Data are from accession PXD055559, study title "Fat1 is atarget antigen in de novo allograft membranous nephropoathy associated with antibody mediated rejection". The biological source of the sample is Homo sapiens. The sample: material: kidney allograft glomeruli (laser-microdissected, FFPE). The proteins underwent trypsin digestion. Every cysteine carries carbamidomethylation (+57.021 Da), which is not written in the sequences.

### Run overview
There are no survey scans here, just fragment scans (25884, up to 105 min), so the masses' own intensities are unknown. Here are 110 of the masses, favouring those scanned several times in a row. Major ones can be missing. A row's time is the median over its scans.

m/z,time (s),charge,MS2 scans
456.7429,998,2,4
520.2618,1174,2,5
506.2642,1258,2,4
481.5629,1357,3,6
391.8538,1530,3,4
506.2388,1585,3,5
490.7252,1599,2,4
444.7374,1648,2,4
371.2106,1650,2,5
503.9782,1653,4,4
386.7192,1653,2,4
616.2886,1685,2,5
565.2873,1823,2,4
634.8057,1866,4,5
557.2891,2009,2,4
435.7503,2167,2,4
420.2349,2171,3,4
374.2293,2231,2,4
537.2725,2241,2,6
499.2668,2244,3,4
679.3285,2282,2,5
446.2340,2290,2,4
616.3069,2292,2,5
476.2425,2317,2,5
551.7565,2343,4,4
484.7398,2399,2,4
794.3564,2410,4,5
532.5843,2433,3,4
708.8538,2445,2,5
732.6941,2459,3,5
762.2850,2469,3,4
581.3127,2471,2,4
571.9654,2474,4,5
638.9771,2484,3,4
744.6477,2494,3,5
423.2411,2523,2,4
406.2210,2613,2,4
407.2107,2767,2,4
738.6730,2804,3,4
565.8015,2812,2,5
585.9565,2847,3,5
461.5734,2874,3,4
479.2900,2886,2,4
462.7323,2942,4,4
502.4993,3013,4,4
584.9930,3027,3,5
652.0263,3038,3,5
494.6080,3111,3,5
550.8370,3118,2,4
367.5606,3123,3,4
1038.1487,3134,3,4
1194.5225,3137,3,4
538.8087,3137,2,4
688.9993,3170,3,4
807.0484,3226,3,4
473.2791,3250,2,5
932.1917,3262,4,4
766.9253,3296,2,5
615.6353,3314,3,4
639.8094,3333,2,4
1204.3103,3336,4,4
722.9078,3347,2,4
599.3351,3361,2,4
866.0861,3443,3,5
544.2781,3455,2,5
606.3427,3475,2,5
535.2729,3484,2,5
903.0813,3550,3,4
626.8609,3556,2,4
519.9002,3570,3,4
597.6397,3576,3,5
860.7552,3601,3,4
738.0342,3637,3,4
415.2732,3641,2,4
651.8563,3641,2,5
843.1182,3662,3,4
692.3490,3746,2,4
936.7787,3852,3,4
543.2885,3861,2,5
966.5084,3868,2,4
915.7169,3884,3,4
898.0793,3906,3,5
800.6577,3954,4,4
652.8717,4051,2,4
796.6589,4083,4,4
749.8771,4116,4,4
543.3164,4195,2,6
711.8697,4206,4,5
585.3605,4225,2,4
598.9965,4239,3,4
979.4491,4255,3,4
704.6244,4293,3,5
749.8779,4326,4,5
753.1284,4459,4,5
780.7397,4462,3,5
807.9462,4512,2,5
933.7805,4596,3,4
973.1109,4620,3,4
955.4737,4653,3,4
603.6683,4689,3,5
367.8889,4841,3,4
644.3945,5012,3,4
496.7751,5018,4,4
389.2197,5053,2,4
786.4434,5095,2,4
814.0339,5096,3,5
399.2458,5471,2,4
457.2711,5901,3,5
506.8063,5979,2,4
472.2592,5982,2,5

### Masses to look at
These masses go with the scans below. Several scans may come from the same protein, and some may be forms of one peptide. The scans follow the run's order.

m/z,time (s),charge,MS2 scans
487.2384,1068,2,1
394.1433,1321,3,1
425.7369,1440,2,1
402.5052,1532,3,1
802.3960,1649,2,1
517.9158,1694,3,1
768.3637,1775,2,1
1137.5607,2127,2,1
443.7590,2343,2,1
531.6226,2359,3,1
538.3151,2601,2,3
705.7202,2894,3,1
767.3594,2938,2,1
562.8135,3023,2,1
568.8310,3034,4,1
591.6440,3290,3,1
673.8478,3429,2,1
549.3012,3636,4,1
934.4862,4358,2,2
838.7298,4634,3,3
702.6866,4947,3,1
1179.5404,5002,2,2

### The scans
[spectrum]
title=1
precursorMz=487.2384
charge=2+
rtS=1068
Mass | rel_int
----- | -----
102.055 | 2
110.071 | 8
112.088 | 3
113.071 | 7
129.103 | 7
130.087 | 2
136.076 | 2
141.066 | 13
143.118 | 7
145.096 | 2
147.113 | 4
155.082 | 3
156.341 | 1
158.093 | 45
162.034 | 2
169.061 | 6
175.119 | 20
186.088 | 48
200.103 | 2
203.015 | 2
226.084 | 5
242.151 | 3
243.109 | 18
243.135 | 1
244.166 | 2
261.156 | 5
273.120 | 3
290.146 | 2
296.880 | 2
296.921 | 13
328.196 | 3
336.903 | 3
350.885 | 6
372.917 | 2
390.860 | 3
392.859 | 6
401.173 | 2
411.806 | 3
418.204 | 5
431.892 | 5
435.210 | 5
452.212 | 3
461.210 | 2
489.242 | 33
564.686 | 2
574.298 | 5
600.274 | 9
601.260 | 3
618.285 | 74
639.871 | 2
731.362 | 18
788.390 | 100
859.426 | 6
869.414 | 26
Labelled peaks:
175.119 y1 +R
290.146 y2 +D
418.204 y3 +Q
489.242 y4 +A
618.285 y5 +E
731.362 y6 +I
788.390 y7 +G
859.426 y8 +A
186.088 b2 +NA
243.109 b3 +G
273.120 y2-NH3
600.274 y5-H2O
601.260 y5-NH3
169.061 b2-NH3
226.084 b3-NH3
158.093 a2
200.103 int AQ
242.151 int AGI
243.135 int IE
102.055 E immonium
112.088 R-NH3 immonium
Leading candidate: NAGIEAQDR
Assignment confidence: high
Competing matches: n/a
Source protein: Isoform 2 of Synaptopodin (SYNPO, Q8N3V7-2)

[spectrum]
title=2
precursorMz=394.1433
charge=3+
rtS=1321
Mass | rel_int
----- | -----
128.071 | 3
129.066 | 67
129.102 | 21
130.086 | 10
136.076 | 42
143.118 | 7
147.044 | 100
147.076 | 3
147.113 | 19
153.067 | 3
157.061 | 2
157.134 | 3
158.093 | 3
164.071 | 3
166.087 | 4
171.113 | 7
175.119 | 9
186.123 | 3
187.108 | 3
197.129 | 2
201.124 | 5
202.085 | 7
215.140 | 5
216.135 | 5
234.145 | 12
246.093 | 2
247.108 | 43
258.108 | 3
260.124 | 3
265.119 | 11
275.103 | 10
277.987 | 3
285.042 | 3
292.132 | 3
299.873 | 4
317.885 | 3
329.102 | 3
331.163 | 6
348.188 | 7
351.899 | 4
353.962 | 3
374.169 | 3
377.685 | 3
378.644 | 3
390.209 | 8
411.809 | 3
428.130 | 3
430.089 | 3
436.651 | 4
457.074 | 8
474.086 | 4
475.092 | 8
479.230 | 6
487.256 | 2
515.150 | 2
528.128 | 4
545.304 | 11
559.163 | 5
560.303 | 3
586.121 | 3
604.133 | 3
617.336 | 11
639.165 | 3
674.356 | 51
Labelled peaks:
147.113 y1 +K
234.145 y2 +S
348.188 y3 +N
479.230 y4 +M
474.086 b3 +E[Cation:Fe]YQ
129.102 y1-H2O
130.086 y1-NH3
216.135 y2-H2O
331.163 y3-NH3
166.087 y3-NH3++
136.076 Y immonium
Leading candidate: EYQEVMNSK plus an iron(III) ion in place of three protons (+52.911 Da), site not determined
Assignment confidence: medium
Competing matches: n/a
Source protein: Keratin, type II cuticular Hb6 (KRT86, O43790) (or a close relative), a common contaminant, if the peptide is right

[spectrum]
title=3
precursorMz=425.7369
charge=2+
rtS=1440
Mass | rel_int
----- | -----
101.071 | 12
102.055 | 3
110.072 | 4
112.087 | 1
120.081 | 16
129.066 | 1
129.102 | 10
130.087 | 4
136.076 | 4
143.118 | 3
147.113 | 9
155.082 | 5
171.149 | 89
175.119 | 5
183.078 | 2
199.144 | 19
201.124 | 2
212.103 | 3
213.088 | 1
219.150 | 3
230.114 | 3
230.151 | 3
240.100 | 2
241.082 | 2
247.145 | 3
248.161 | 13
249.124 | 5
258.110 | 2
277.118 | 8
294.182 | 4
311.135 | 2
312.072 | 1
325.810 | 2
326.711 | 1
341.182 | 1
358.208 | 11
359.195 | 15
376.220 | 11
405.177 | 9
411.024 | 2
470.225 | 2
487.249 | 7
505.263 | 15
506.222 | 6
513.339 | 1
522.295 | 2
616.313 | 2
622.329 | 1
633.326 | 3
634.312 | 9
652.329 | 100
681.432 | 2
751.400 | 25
Labelled peaks:
147.113 y1 +K
248.161 y2 +T
376.220 y3 +Q
505.263 y4 +E
652.329 y5 +F
751.400 y6 +V
199.144 b2 +VV
129.102 y1-H2O
130.087 y1-NH3
230.151 y2-H2O
358.208 y3-H2O
359.195 y3-NH3
487.249 y4-H2O
171.149 a2
212.103 int QT-H2O
219.150 int VF-CO
230.114 int QT
240.100 int EQ-H2O
247.145 int VF
249.124 int FE-CO
258.110 int EQ
277.118 int FE
405.177 int FEQ
506.222 int FEQT
101.071 Q immonium
102.055 E immonium
120.081 F immonium
Leading candidate: VVFEQTK
Assignment confidence: high
Competing matches: n/a
Source protein: Triosephosphate isomerase (TPI1, P60174)

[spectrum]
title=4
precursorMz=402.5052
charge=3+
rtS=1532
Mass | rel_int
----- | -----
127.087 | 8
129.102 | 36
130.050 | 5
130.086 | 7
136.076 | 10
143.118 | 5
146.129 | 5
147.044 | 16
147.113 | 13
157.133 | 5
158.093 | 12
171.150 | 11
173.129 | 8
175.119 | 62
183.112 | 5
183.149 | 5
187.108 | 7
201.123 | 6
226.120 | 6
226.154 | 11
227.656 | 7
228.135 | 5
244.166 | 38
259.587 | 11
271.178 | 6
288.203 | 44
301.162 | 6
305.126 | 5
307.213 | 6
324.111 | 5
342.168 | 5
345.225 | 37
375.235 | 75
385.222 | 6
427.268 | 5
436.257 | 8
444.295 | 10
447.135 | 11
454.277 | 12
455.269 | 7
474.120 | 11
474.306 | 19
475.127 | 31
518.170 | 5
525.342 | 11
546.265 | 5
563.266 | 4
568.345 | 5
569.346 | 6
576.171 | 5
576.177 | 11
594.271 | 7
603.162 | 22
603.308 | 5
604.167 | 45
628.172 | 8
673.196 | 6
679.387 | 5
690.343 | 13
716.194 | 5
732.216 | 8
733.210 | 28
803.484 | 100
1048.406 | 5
Labelled peaks:
175.119 y1 +R
288.203 y2 +L
375.235 y3 +S
474.306 y4 +V
474.120 b3 +KYE[Cation:Fe]
603.162 b4 +E
158.093 y1-NH3
271.178 y2-NH3
136.076 Y immonium
Leading candidate: KYEEEVSLR with an iron(III) ion in place of three protons (+52.911 Da); the site is not settled
Assignment confidence: fairly high
Competing matches: n/a
Source protein: Keratin, type II cuticular Hb6 (KRT86, O43790) (or a close relative), a common contaminant

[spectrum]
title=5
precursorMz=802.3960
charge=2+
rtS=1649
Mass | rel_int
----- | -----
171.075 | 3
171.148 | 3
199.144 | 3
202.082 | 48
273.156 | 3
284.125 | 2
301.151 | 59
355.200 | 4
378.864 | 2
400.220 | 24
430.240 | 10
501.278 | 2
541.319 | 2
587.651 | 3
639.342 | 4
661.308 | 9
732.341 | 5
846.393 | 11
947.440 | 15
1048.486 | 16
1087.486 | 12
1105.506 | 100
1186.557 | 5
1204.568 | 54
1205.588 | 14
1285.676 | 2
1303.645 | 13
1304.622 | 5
Labelled peaks:
430.240 y4
501.278 y5 +A
661.308 y6 +C
732.341 y7 +A
846.393 y8 +N
947.440 y9 +T
1048.486 y10 +T
1105.506 y11 +G
1204.568 y12 +V
1303.645 y13 +V
202.082 b2 +SN
301.151 b3 +V
400.220 b4 +V
1087.486 y11-H2O
1186.557 y12-H2O
284.125 b3-NH3
639.342 b7-H2O
273.156 a3
171.148 int VV-CO
199.144 int VV
Leading candidate: SNVVVGTTNACAPSAR
Assignment confidence: high
Competing matches: n/a
Source protein: Keratin, type II cuticular Hb6 (KRT86, O43790) (or a close relative), a common contaminant

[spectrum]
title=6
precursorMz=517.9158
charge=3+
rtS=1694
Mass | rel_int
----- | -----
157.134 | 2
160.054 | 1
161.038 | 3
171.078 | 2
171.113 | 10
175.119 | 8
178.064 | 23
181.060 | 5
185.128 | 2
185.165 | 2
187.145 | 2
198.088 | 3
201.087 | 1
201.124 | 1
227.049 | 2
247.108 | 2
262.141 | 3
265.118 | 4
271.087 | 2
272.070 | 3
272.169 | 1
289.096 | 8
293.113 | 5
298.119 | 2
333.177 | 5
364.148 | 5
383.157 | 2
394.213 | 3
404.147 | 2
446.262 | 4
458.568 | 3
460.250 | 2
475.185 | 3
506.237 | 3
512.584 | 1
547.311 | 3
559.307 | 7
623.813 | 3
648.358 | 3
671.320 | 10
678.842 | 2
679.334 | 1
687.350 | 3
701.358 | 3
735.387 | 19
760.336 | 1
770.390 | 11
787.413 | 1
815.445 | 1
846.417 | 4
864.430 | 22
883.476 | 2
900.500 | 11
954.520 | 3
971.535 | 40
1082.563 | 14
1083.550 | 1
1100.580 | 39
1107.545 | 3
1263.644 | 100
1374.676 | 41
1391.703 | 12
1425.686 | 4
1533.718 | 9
Labelled peaks:
175.119 y1 +R
559.307 y4 +NNR
787.413 y6 +VE
394.213 y6++
900.500 y7 +L
971.535 y8 +A
1100.580 y9 +E
1263.644 y10 +Y
1391.703 y11 +Q
289.096 b2 +CQ
671.320 y5-NH3
770.390 y6-NH3
883.476 y7-NH3
954.520 y8-NH3
1082.563 y9-H2O
1083.550 y9-NH3
623.813 y10-NH3++
1374.676 y11-NH3
687.350 y11-H2O++
271.087 b2-H2O
272.070 b2-NH3
157.134 int AL-CO
185.128 int AL
201.087 int EA
265.118 int YE-CO
293.113 int YE
364.148 int YEA
Leading candidate: CQYEALVENNRR
Assignment confidence: high
Competing matches: n/a
Source protein: Keratin, type I cuticular Ha6 (KRT36, O76013) (or a close relative), a common contaminant
Likely interfering peptide: GLESTTLADK/2 at m/z 517.77, with b2 171.113, y2 262.141, y3 333.177, y4 446.262, y5 547.311, y6 648.358, y7 735.387, y8 864.430

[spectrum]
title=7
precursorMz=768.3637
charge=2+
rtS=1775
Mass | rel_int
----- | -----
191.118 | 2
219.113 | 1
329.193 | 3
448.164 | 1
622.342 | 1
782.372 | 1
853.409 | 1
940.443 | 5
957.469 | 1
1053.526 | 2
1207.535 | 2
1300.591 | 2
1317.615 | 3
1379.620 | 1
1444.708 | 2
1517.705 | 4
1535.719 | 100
Labelled peaks:
329.193 y3 +PGR
957.469 y9
1317.615 y12 +SCI
219.113 b2 +AF
1207.535 b11
622.342 y6-NH3
782.372 y7-NH3
853.409 y8-NH3
940.443 y9-NH3
1053.526 y10-NH3
1300.591 y12-NH3
448.164 b4-H2O
191.118 a2
1535.719 precursor
Leading candidate: AFSCISACGPRPGR
Assignment confidence: low
Competing matches: n/a
Source protein: Keratin, type II cuticular Hb6 (KRT86, O43790) (or a close relative), a common contaminant, if the peptide is right

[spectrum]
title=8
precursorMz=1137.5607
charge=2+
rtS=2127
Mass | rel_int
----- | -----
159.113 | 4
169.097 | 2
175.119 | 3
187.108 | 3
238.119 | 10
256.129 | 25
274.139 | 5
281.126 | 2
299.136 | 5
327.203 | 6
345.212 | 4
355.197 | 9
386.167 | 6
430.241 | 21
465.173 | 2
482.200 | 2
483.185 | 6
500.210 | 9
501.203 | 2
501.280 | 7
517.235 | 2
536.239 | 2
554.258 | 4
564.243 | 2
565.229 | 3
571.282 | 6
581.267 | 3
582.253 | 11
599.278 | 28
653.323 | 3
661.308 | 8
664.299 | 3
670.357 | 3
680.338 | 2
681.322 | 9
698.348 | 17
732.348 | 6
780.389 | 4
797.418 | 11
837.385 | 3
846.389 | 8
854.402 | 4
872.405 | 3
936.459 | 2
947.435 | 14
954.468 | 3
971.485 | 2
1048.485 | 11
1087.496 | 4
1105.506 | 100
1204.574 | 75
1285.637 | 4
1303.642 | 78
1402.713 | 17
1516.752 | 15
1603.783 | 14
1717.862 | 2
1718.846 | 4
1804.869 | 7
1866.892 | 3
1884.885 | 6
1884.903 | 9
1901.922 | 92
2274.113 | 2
Against scan 5, this peptide measures about 670.33 Da heavier. Recurring here: that scan's y6, y7, y8, y9, y10, y11, y12 and y13. Moved by the same mass: that scan's b2 to 872.405 (b9 here), b3 to 971.485 (b10 here).
Labelled peaks:
175.119 y1 +R
430.241 y4 +PSA
501.280 y5 +A
661.308 y6 +C
732.348 y7 +A
846.389 y8 +N
947.435 y9 +T
1048.485 y10 +T
1105.506 y11 +G
1204.574 y12 +V
1303.642 y13 +V
1402.713 y14 +V
1516.752 y15 +N
1603.783 y16 +S
1804.869 y18 +SN
1901.922 y19 +P
187.108 b2 +VS
274.139 b3 +S
872.405 b9
971.485 b10 +V
1087.496 y11-H2O
1285.637 y13-H2O
1884.885 y19-NH3
169.097 b2-H2O
256.129 b3-H2O
355.197 b4-H2O
653.323 b7-H2O
854.402 b9-H2O
159.113 a2
2274.113 precursor
281.126 int PSN-H2O
299.136 int PSN
386.167 int PSNS
500.210 int PSNSN
599.278 int PSNSNV
Leading candidate: VSSVPSNSNVVVGTTNACAPSAR
Assignment confidence: high
Competing matches: n/a
Source protein: Keratin, type II cuticular Hb6 (KRT86, O43790) (or a close relative), a common contaminant

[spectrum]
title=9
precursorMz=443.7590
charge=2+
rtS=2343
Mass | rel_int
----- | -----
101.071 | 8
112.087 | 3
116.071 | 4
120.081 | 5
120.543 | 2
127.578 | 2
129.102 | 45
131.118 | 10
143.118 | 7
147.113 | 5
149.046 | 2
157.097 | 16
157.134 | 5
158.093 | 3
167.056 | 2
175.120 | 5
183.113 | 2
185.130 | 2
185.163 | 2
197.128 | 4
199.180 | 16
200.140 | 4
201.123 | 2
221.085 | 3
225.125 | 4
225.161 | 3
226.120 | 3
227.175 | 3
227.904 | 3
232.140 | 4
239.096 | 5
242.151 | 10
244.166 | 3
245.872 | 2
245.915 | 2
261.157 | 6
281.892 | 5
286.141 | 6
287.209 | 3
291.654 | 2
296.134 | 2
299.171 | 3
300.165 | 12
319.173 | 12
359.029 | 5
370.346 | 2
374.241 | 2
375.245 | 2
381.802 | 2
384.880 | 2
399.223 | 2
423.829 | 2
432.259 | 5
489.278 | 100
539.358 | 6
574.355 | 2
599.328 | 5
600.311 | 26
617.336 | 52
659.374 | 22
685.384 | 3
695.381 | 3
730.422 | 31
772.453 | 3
Labelled peaks:
175.120 y1 +R
232.140 y2 +G
319.173 y3 +S
432.259 y4 +L
489.278 y5 +G
617.336 y6 +Q
730.422 y7 +L
157.097 b2 +GV
158.093 y1-NH3
599.328 y6-H2O
600.311 y6-NH3
300.165 y6-H2O++
129.102 a2
183.113 int LS-H2O
201.123 int LS
242.151 int LQ
299.171 int LQG
101.071 Q immonium
112.087 R-NH3 immonium
Leading candidate: GVLQGLSGR
Assignment confidence: high
Competing matches: n/a
Source protein: EMILIN-1 (EMILIN1, Q9Y6C2)

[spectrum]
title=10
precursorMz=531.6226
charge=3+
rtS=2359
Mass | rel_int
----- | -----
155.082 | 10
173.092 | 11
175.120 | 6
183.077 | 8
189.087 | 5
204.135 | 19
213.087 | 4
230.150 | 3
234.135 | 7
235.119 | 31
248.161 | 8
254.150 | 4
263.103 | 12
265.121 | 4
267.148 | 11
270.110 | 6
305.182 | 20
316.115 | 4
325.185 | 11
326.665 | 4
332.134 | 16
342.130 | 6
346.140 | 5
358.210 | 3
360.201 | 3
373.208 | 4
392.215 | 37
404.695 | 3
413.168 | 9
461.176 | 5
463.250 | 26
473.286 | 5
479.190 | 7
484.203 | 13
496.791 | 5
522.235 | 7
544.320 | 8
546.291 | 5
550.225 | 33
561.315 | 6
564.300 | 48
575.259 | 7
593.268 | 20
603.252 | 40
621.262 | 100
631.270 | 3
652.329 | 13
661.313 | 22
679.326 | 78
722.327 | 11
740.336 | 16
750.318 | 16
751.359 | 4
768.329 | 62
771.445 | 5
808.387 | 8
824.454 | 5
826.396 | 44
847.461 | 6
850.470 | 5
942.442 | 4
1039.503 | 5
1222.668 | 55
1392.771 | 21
Labelled peaks:
248.161 y2 +TK
652.329 y5 +FEQ
326.665 y5++
850.470 y7 +VV
496.791 y8++ +K[Methyl]
561.315 y9++ +E
1222.668 y10 +T
1392.771 y12 +GI
230.150 y2-H2O
358.210 y3-H2O
183.077 b2-H2O
824.454 b8-H2O
173.092 a2
Leading candidate: EAGITEK[Methyl]VVFEQTK
Assignment confidence: low
Competing matches: n/a
Source protein: Triosephosphate isomerase (TPI1, P60174), if the peptide is right

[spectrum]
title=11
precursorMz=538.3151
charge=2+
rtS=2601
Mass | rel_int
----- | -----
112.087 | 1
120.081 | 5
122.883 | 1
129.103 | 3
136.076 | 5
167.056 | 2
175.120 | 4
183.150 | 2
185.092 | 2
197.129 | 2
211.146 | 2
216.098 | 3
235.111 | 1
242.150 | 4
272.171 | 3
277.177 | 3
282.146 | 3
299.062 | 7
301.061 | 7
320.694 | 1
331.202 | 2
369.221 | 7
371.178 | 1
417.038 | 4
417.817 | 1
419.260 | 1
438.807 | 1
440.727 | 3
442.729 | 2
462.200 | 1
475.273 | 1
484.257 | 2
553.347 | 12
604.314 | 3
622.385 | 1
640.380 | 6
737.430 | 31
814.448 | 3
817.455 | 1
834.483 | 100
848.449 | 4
Labelled peaks:
175.120 y1 +R
272.171 y2 +P
553.347 y5 +PAL
277.177 y5++
640.380 y6 +S
320.694 y6++
737.430 y7 +P
369.221 y7++
834.483 y8 +P
242.150 b3 +GAL
817.455 y8-NH3
183.150 int LP-CO
185.092 int PS
211.146 int LP
282.146 int PPS
112.087 R-NH3 immonium
Leading candidate: GALPPSPALPR
Assignment confidence: high
Competing matches: n/a
Source protein: Isoform 2 of Synaptopodin (SYNPO, Q8N3V7-2) (or a close relative)

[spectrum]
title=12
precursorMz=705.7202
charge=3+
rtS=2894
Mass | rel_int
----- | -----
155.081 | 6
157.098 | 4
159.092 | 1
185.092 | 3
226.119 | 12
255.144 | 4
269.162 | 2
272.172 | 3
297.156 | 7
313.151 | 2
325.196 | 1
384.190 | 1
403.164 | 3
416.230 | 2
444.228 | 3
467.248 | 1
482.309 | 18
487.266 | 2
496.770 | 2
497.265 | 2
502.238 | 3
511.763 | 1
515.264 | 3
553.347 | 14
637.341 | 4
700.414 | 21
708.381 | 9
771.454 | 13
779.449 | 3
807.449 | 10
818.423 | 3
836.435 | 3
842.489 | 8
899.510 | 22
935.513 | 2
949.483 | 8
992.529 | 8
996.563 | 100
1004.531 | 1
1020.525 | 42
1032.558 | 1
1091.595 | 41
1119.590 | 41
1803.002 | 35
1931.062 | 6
Labelled peaks:
272.172 y2 +PR
482.309 y4 +PI
553.347 y5 +A
700.414 y6 +F
771.454 y7 +A
842.489 y8 +A
899.510 y9 +G
996.563 y10 +P
1803.002 y19
1931.062 y20 +Q
185.092 b2 +SP
313.151 b3 +Q
637.341 b6 +PAR
949.483 b10
1020.525 b11 +A
1119.590 b12 +V
255.144 y2-NH3
157.098 a2
992.529 a11
1091.595 a12
155.081 int PG
226.119 int PQ
297.156 int QPA
325.196 int PAR
384.190 int PGSAA
515.264 int PGAAFA
Leading candidate: SPQPARPGSAAVPGAAFAPIPR
Assignment confidence: high
Competing matches: n/a
Source protein: Isoform 2 of Synaptopodin (SYNPO, Q8N3V7-2)

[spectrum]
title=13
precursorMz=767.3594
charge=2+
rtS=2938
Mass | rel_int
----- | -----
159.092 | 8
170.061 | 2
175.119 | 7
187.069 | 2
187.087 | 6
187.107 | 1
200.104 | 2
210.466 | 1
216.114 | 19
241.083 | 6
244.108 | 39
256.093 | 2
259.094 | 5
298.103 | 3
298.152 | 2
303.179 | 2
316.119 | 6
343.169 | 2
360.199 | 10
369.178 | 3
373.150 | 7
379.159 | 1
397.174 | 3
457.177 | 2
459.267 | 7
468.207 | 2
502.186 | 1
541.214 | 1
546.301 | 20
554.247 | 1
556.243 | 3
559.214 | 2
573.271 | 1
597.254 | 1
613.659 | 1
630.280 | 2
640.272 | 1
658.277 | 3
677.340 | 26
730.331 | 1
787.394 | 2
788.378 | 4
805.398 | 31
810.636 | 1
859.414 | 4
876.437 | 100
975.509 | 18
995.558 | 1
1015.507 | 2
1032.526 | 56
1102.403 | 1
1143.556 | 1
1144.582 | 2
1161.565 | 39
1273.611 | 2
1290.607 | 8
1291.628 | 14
Labelled peaks:
175.119 y1 +R
303.179 y2 +Q
360.199 y3 +G
459.267 y4 +V
546.301 y5 +S
677.340 y6 +M
805.398 y7 +Q
876.437 y8 +A
975.509 y9 +V
1032.526 y10 +G
1161.565 y11 +E
1290.607 y12 +E
244.108 b2 +GW
373.150 b3 +E
559.214 b5 +EG
343.169 y3-NH3
787.394 y7-H2O
788.378 y7-NH3
859.414 y8-NH3
1015.507 y10-NH3
1143.556 y11-H2O
730.331 y13-NH3++
640.272 b6-H2O
216.114 a2
187.107 int SV
200.104 int AQ
241.083 int EE-H2O
259.094 int EE
159.092 W immonium
Leading candidate: GWEEGVAQMSVGQR
Assignment confidence: high
Competing matches: n/a
Source protein: Peptidyl-prolyl cis-trans isomerase FKBP1A (FKBP1A, P62942)

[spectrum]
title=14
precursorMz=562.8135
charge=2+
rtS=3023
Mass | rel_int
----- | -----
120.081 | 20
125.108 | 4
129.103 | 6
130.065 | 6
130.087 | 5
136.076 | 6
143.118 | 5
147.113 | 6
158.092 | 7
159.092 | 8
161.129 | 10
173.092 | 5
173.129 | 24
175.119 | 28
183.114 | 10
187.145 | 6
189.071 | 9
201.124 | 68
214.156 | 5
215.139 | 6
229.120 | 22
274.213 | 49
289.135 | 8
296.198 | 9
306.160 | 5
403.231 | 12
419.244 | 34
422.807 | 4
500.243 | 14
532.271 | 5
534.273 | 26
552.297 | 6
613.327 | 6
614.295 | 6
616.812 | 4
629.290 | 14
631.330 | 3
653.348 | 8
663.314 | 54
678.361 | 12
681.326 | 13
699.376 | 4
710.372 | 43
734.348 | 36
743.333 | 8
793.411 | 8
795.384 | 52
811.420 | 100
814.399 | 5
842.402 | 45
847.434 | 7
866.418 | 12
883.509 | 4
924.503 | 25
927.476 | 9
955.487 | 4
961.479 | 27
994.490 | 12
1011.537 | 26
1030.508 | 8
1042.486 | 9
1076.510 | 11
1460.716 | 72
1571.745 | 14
Labelled peaks: no ion series assigned
Leading candidate: unknown

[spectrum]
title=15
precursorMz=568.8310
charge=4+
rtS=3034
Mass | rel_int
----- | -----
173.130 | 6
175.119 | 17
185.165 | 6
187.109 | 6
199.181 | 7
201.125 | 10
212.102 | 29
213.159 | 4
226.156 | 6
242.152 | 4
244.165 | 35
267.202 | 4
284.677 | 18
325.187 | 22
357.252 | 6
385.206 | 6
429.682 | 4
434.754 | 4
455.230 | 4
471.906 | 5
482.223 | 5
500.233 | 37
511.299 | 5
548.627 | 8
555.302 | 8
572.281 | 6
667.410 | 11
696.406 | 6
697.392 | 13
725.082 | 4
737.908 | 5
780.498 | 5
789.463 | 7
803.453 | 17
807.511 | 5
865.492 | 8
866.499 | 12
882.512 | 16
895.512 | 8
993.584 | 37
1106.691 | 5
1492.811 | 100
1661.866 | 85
Labelled peaks:
244.165 y2 +PK
357.252 y3 +L
284.677 y5++ +PN
667.410 y6 +V
780.498 y7 +L
895.512 y8 +D
725.082 y21+++
187.109 b2 +VS
697.392 b7
865.492 b9 +PA
993.584 b10 +K
1492.811 b15
803.453 b16++ +L
226.156 y2-H2O
737.908 b15-H2O++
173.130 int SL-CO
185.165 int LV-CO
201.125 int SL
212.102 int PN
213.159 int LV
325.187 int PNL
385.206 int PSSL
500.233 int PSSLD
511.299 int PR[Dimethyl]AAS
Leading candidate: VSPR[Dimethyl]AASPAKPSSLDLVPNLPK
Assignment confidence: low
Competing matches: VSPRAASPAK[Dimethyl]PSSLDLVPNLPK, very low
The doubt is over which residue is modified.
Source protein: Isoform 2 of Synaptopodin (SYNPO, Q8N3V7-2) (or a close relative), if the peptide is right

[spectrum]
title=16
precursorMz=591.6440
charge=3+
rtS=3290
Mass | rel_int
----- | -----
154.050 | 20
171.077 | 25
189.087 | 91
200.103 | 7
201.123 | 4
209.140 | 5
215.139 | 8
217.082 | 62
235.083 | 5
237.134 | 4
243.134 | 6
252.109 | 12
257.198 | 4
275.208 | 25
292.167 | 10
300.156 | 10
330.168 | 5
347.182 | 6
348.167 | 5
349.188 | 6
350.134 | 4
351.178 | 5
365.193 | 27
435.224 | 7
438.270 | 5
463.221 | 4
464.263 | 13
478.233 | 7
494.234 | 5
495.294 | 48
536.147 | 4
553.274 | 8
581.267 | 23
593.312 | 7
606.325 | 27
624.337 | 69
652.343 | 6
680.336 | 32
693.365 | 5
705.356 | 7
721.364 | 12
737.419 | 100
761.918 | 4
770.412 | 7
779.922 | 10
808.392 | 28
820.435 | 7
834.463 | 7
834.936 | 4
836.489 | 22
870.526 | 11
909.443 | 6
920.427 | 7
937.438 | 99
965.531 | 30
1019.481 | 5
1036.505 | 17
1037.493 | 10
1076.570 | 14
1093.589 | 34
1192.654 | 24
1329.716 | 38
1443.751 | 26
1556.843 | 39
Labelled peaks:
275.208 y2 +KK
438.270 y3 +Y
495.294 y4 +G
624.337 y5 +E
737.419 y6 +L
836.489 y7 +V
965.531 y8 +E
1093.589 y9 +Q
1192.654 y10 +V
1329.716 y11 +H
1443.751 y12 +N
1556.843 y13 +L
217.082 b2 +SE
330.168 b3 +L
581.267 b5 +NH
680.336 b6 +V
808.392 b7 +Q
937.438 b8 +E
1036.505 b9 +V
257.198 y2-H2O
606.325 y5-H2O
1076.570 y9-NH3
770.412 y13-NH3++
834.936 y14-NH3++
1019.481 b9-NH3
189.087 a2
553.274 a5
652.343 a6
909.443 a8
209.140 int HV-CO
215.139 int EL-CO
237.134 int HV
243.134 int EL
252.109 int NH
292.167 int YK
300.156 int LEG
349.188 int GYK
350.134 int EGY
351.178 int NHV
365.193 int LNH
463.221 int LEGY
464.263 int LNHV
478.233 int EGYK
494.234 int ELNH
Leading candidate: SELNHVQEVLEGYKK
Assignment confidence: high
Competing matches: n/a
Source protein: Keratin, type II cuticular Hb6 (KRT86, O43790) (or a close relative), a common contaminant

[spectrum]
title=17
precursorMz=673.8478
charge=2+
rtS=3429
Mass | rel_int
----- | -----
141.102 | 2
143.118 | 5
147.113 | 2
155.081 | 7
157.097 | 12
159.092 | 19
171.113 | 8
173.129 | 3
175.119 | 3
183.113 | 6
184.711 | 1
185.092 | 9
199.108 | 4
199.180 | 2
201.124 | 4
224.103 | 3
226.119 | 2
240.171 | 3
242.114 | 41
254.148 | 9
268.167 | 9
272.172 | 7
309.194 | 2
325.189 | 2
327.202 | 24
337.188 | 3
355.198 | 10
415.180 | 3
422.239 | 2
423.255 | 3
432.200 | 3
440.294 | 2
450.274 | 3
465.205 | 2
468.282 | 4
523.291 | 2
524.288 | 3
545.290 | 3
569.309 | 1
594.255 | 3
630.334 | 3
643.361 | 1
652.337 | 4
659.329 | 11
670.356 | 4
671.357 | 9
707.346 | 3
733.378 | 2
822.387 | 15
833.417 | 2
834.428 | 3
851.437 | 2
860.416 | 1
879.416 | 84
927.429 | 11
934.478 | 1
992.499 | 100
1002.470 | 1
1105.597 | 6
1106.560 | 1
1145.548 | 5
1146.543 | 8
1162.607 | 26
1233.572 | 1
Labelled peaks:
175.119 y1 +R
272.172 y2 +P
432.200 y3 +C
545.290 y4 +I
659.329 y5 +N
822.387 y6 +Y
879.416 y7 +G
992.499 y8 +L
1162.607 y10 +GI
630.334 y11++ +P
185.092 b2 +SP
242.114 b3 +G
355.198 b4 +I
468.282 b5 +L
415.180 y3-NH3
224.103 b3-H2O
337.188 b4-H2O
450.274 b5-H2O
670.356 b7-H2O
157.097 a2
327.202 a4
143.118 int GI-CO
155.081 int PG
171.113 int GI
268.167 int PGI
Leading candidate: SPGILGYNICPR
Assignment confidence: high
Competing matches: n/a
Source protein: Isoform 2 of Synaptopodin (SYNPO, Q8N3V7-2)

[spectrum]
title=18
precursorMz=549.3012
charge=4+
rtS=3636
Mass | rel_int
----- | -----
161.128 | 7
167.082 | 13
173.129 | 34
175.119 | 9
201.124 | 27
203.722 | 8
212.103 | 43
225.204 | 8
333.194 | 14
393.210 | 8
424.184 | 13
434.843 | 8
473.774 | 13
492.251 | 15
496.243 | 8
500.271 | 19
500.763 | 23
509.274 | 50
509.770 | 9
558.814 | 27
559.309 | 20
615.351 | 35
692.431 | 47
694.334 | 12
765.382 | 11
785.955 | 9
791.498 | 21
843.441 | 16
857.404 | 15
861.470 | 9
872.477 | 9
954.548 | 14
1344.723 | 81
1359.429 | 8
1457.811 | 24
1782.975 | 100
Labelled peaks: no ion series assigned
Leading candidate: no peptide assigned

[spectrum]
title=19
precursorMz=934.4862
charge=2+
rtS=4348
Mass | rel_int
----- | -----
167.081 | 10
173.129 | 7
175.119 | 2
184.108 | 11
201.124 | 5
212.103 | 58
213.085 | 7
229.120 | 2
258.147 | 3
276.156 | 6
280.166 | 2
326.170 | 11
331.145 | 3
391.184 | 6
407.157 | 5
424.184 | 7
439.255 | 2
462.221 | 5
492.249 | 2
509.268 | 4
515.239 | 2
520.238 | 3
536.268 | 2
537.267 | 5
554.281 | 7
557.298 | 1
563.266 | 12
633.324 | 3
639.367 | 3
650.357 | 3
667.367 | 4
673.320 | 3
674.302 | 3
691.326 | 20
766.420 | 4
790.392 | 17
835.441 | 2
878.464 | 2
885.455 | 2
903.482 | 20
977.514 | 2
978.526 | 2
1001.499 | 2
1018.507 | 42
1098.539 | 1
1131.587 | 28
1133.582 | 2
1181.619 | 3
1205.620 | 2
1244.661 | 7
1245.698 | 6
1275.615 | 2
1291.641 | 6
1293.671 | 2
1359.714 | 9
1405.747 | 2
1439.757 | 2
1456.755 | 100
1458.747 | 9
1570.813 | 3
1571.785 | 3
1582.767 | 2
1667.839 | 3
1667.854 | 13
Labelled peaks:
276.156 y2 +EK
391.184 y3 +D
462.221 y4 +A
563.266 y5 +T
691.326 y6 +Q
790.392 y7 +V
903.482 y8 +L
1018.507 y9 +D
1131.587 y10 +L
1244.661 y11 +L
1359.714 y12 +D
1456.755 y13 +P
1570.813 y14 +N
1667.854 y15 +P
201.124 b2 +VT
509.268 b5 +PNP
258.147 y2-H2O
673.320 y6-H2O
674.302 y6-NH3
557.298 y10-H2O++
280.166 b3-H2O
492.249 b5-NH3
173.129 a2
184.108 int PN-CO
212.103 int PN
213.085 int PD
229.120 int DL
326.170 int PDL
424.184 int PNPD
439.255 int PDLL
537.267 int PNPDL
554.281 int PDLLD
667.367 int PDLLDL
Leading candidate: VTPNPDLLDLVQTADEK
Assignment confidence: high
Competing matches: n/a
Source protein: Isoform 2 of Synaptopodin (SYNPO, Q8N3V7-2) (or a close relative)

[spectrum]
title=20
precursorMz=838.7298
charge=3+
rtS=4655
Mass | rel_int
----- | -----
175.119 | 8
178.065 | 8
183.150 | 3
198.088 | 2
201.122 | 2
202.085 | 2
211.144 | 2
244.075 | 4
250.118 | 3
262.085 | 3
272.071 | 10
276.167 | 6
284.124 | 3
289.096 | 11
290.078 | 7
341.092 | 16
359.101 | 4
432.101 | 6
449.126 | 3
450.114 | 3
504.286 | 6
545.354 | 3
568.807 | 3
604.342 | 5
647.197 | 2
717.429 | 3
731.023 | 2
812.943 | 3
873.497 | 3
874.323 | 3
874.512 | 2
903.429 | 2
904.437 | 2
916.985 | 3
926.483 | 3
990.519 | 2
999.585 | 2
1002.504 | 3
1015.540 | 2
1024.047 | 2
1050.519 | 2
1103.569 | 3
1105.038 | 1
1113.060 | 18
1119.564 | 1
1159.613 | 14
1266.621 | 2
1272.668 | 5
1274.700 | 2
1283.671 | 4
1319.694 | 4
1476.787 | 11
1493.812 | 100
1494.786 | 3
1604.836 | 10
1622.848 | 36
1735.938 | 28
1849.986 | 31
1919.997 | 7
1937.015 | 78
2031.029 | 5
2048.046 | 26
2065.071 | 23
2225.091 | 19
Labelled peaks:
175.119 y1 +R
545.354 y4 +TLR
504.286 y8++
568.807 y9++ +E
1283.671 y10 +F
1493.812 y12 +PL
1622.848 y13 +E
1735.938 y14 +L
1849.986 y15 +N
1937.015 y16 +S
2065.071 y17 +Q
2225.091 y18 +C
1113.060 y18++
290.078 b2 +EC
450.114 b3 +C
1119.564 y9-NH3
1476.787 y12-NH3
1604.836 y13-H2O
916.985 y15-NH3++
1919.997 y16-NH3
2048.046 y17-NH3
1024.047 y17-H2O++
272.071 b2-H2O
432.101 b3-H2O
647.197 b5-H2O
874.323 b7-H2O
262.085 a2
183.150 int PL-CO
211.144 int PL
289.096 int CQ
449.126 int CCQ
Leading candidate: ECCQSNLEPLFEGYIETLRR
Assignment confidence: high
Competing matches: n/a
Source protein: Keratin, type II cuticular Hb6 (KRT86, O43790) (or a close relative), a common contaminant

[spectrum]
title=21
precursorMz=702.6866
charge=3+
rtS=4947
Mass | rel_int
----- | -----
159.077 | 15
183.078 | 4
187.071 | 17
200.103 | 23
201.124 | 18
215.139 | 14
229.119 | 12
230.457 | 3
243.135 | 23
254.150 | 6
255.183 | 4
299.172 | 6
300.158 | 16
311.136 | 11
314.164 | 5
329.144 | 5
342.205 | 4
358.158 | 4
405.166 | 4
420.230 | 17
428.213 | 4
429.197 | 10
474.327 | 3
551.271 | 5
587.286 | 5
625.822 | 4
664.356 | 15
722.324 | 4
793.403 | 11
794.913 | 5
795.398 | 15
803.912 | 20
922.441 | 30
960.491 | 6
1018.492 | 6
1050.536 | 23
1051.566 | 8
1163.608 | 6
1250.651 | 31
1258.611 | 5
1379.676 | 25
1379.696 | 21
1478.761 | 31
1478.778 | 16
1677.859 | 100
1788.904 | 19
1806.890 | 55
Labelled peaks:
420.230 y3 +CLK
551.271 y4 +M
664.356 y5 +L
793.403 y6 +E
922.441 y7 +E
1050.536 y8 +K
1163.608 y9 +L
1250.651 y10 +S
625.822 y10++
1379.696 y11 +E
1478.761 y12 +V
803.912 y13++ +Q
1677.859 y14 +A
1806.890 y15 +E
960.491 y16++ +L
187.071 b2 +AD
300.158 b3 +L
429.197 b4 +E
794.913 y13-H2O++
795.398 y13-NH3++
1788.904 y15-H2O
159.077 a2
200.103 int AQ
201.124 int SL
215.139 int LE-CO
229.119 int DL
243.135 int LE
299.172 int AQV
311.136 int EAQ-H2O
329.144 int EAQ
405.166 int LMC
428.213 int EAQV
Leading candidate: ADLEAQVESLKEELMCLK
Assignment confidence: high
Competing matches: n/a
Source protein: Keratin, type I cuticular Ha6 (KRT36, O76013) (or a close relative), a common contaminant

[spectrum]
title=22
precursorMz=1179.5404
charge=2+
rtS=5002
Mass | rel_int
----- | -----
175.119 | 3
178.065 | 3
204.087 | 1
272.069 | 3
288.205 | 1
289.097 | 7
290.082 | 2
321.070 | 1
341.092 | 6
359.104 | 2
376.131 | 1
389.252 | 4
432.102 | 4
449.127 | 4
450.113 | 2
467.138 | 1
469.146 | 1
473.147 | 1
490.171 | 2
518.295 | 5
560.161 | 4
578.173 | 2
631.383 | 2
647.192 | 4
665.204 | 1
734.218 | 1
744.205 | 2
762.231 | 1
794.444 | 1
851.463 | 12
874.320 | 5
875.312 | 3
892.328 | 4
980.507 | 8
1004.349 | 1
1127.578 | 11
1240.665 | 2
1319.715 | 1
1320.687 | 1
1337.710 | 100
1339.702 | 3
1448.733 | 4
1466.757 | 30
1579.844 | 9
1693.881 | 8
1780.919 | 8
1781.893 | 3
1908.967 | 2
Relative to scan 20, this peptide measures about 156.10 Da lighter. The peaks in common include that scan's b2, b3 and y1. Shifted by that mass: scan 20's y4 to 389.252 (y3 here), y10 to 1127.578 (y9 here), y12 to 1337.710 (y11 here), y13 to 1466.757 (y12 here), y14 to 1579.844 (y13 here).
Labelled peaks:
175.119 y1 +R
288.205 y2 +L
389.252 y3 +T
518.295 y4 +E
631.383 y5 +I
794.444 y6 +Y
851.463 y7 +G
980.507 y8 +E
1127.578 y9 +F
1240.665 y10 +L
1337.710 y11 +P
1466.757 y12 +E
1579.844 y13 +L
1693.881 y14 +N
1780.919 y15 +S
1908.967 y16 +Q
290.082 b2 +EC
450.113 b3 +C
578.173 b4 +Q
665.204 b5 +S
892.328 b7 +NL
1319.715 y11-H2O
1320.687 y11-NH3
272.069 b2-H2O
432.102 b3-H2O
560.161 b4-H2O
647.192 b5-H2O
874.320 b7-H2O
875.312 b7-NH3
1004.349 b8-NH3
289.097 int CQ
321.070 int CC
376.131 int CQS
449.127 int CCQ
490.171 int CQSN
Leading candidate: ECCQSNLEPLFEGYIETLR
Assignment confidence: fairly high
Competing matches: n/a
Source protein: Keratin, type II cuticular Hb6 (KRT86, O43790) (or a close relative), a common contaminant

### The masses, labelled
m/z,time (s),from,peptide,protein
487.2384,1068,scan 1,NAGIEAQDR,SYNPO
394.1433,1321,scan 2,"EYQEVMNSK, carrying an iron(III) ion in place of three protons (+52.911 Da) at an undetermined site (uncertain)","KRT86 (or a close relative), a contaminant, if the peptide is right"
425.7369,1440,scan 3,VVFEQTK,TPI1
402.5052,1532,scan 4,KYEEEVSLR with an iron(III) ion in place of three protons (+52.911 Da) (unlocalised),"KRT86 (or a close relative), a contaminant"
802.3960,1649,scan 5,SNVVVGTTNACAPSAR,"KRT86 (or a close relative), a contaminant"
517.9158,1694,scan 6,CQYEALVENNRR,"KRT36 (or a close relative), a contaminant"
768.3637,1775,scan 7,AFSCISACGPRPGR (uncertain),"KRT86 (or a close relative), a contaminant, if the peptide is right"
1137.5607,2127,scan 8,VSSVPSNSNVVVGTTNACAPSAR,"KRT86 (or a close relative), a contaminant"
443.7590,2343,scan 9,GVLQGLSGR,EMILIN1
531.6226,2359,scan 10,EAGITEK[Methyl]VVFEQTK (only a guess),"TPI1, if the peptide is right"
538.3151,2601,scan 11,GALPPSPALPR,SYNPO (or a close relative)
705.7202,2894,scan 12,SPQPARPGSAAVPGAAFAPIPR,SYNPO
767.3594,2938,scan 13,GWEEGVAQMSVGQR,FKBP1A
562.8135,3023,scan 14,unlabelled,-
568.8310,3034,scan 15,VSPR[Dimethyl]AASPAKPSSLDLVPNLPK (uncertain),"SYNPO (or a close relative), if the peptide is right"
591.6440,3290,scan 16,SELNHVQEVLEGYKK,"KRT86 (or a close relative), a contaminant"
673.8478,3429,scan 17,SPGILGYNICPR,SYNPO
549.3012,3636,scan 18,unlabelled,-
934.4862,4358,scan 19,VTPNPDLLDLVQTADEK,SYNPO (or a close relative)
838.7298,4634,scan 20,ECCQSNLEPLFEGYIETLRR,"KRT86 (or a close relative), a contaminant"
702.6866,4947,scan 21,ADLEAQVESLKEELMCLK,"KRT36 (or a close relative), a contaminant"
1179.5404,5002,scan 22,ECCQSNLEPLFEGYIETLR,"KRT86 (or a close relative), a contaminant"

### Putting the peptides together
- Scans 1, 11, 12, 17 and 19: 5 peptides of Isoform 2 of Synaptopodin (SYNPO, Q8N3V7-2). These scans cover residues 389-405, 605-615, 670-678, 804-825 and 871-882 of its 903 residues. 2 of the peptides could also come from a close relative. Scan 15 may belong here too.
- Scans 4, 5, 8, 16, 20 and 22: 6 peptides of Keratin, type II cuticular Hb6 (KRT86, O43790), a common contaminant. These scans cover residues 145-164, 178-201 and 453-475 of its 486 residues. 4 of the peptides could also come from a close relative. Scans 2 and 7 may belong here too.
- Scans 6 and 21: 2 peptides of Keratin, type I cuticular Ha6 (KRT36, O76013), a common contaminant. These scans cover residues 211-228 and 267-278 of its 467 residues. 1 of the peptides could also come from a close relative.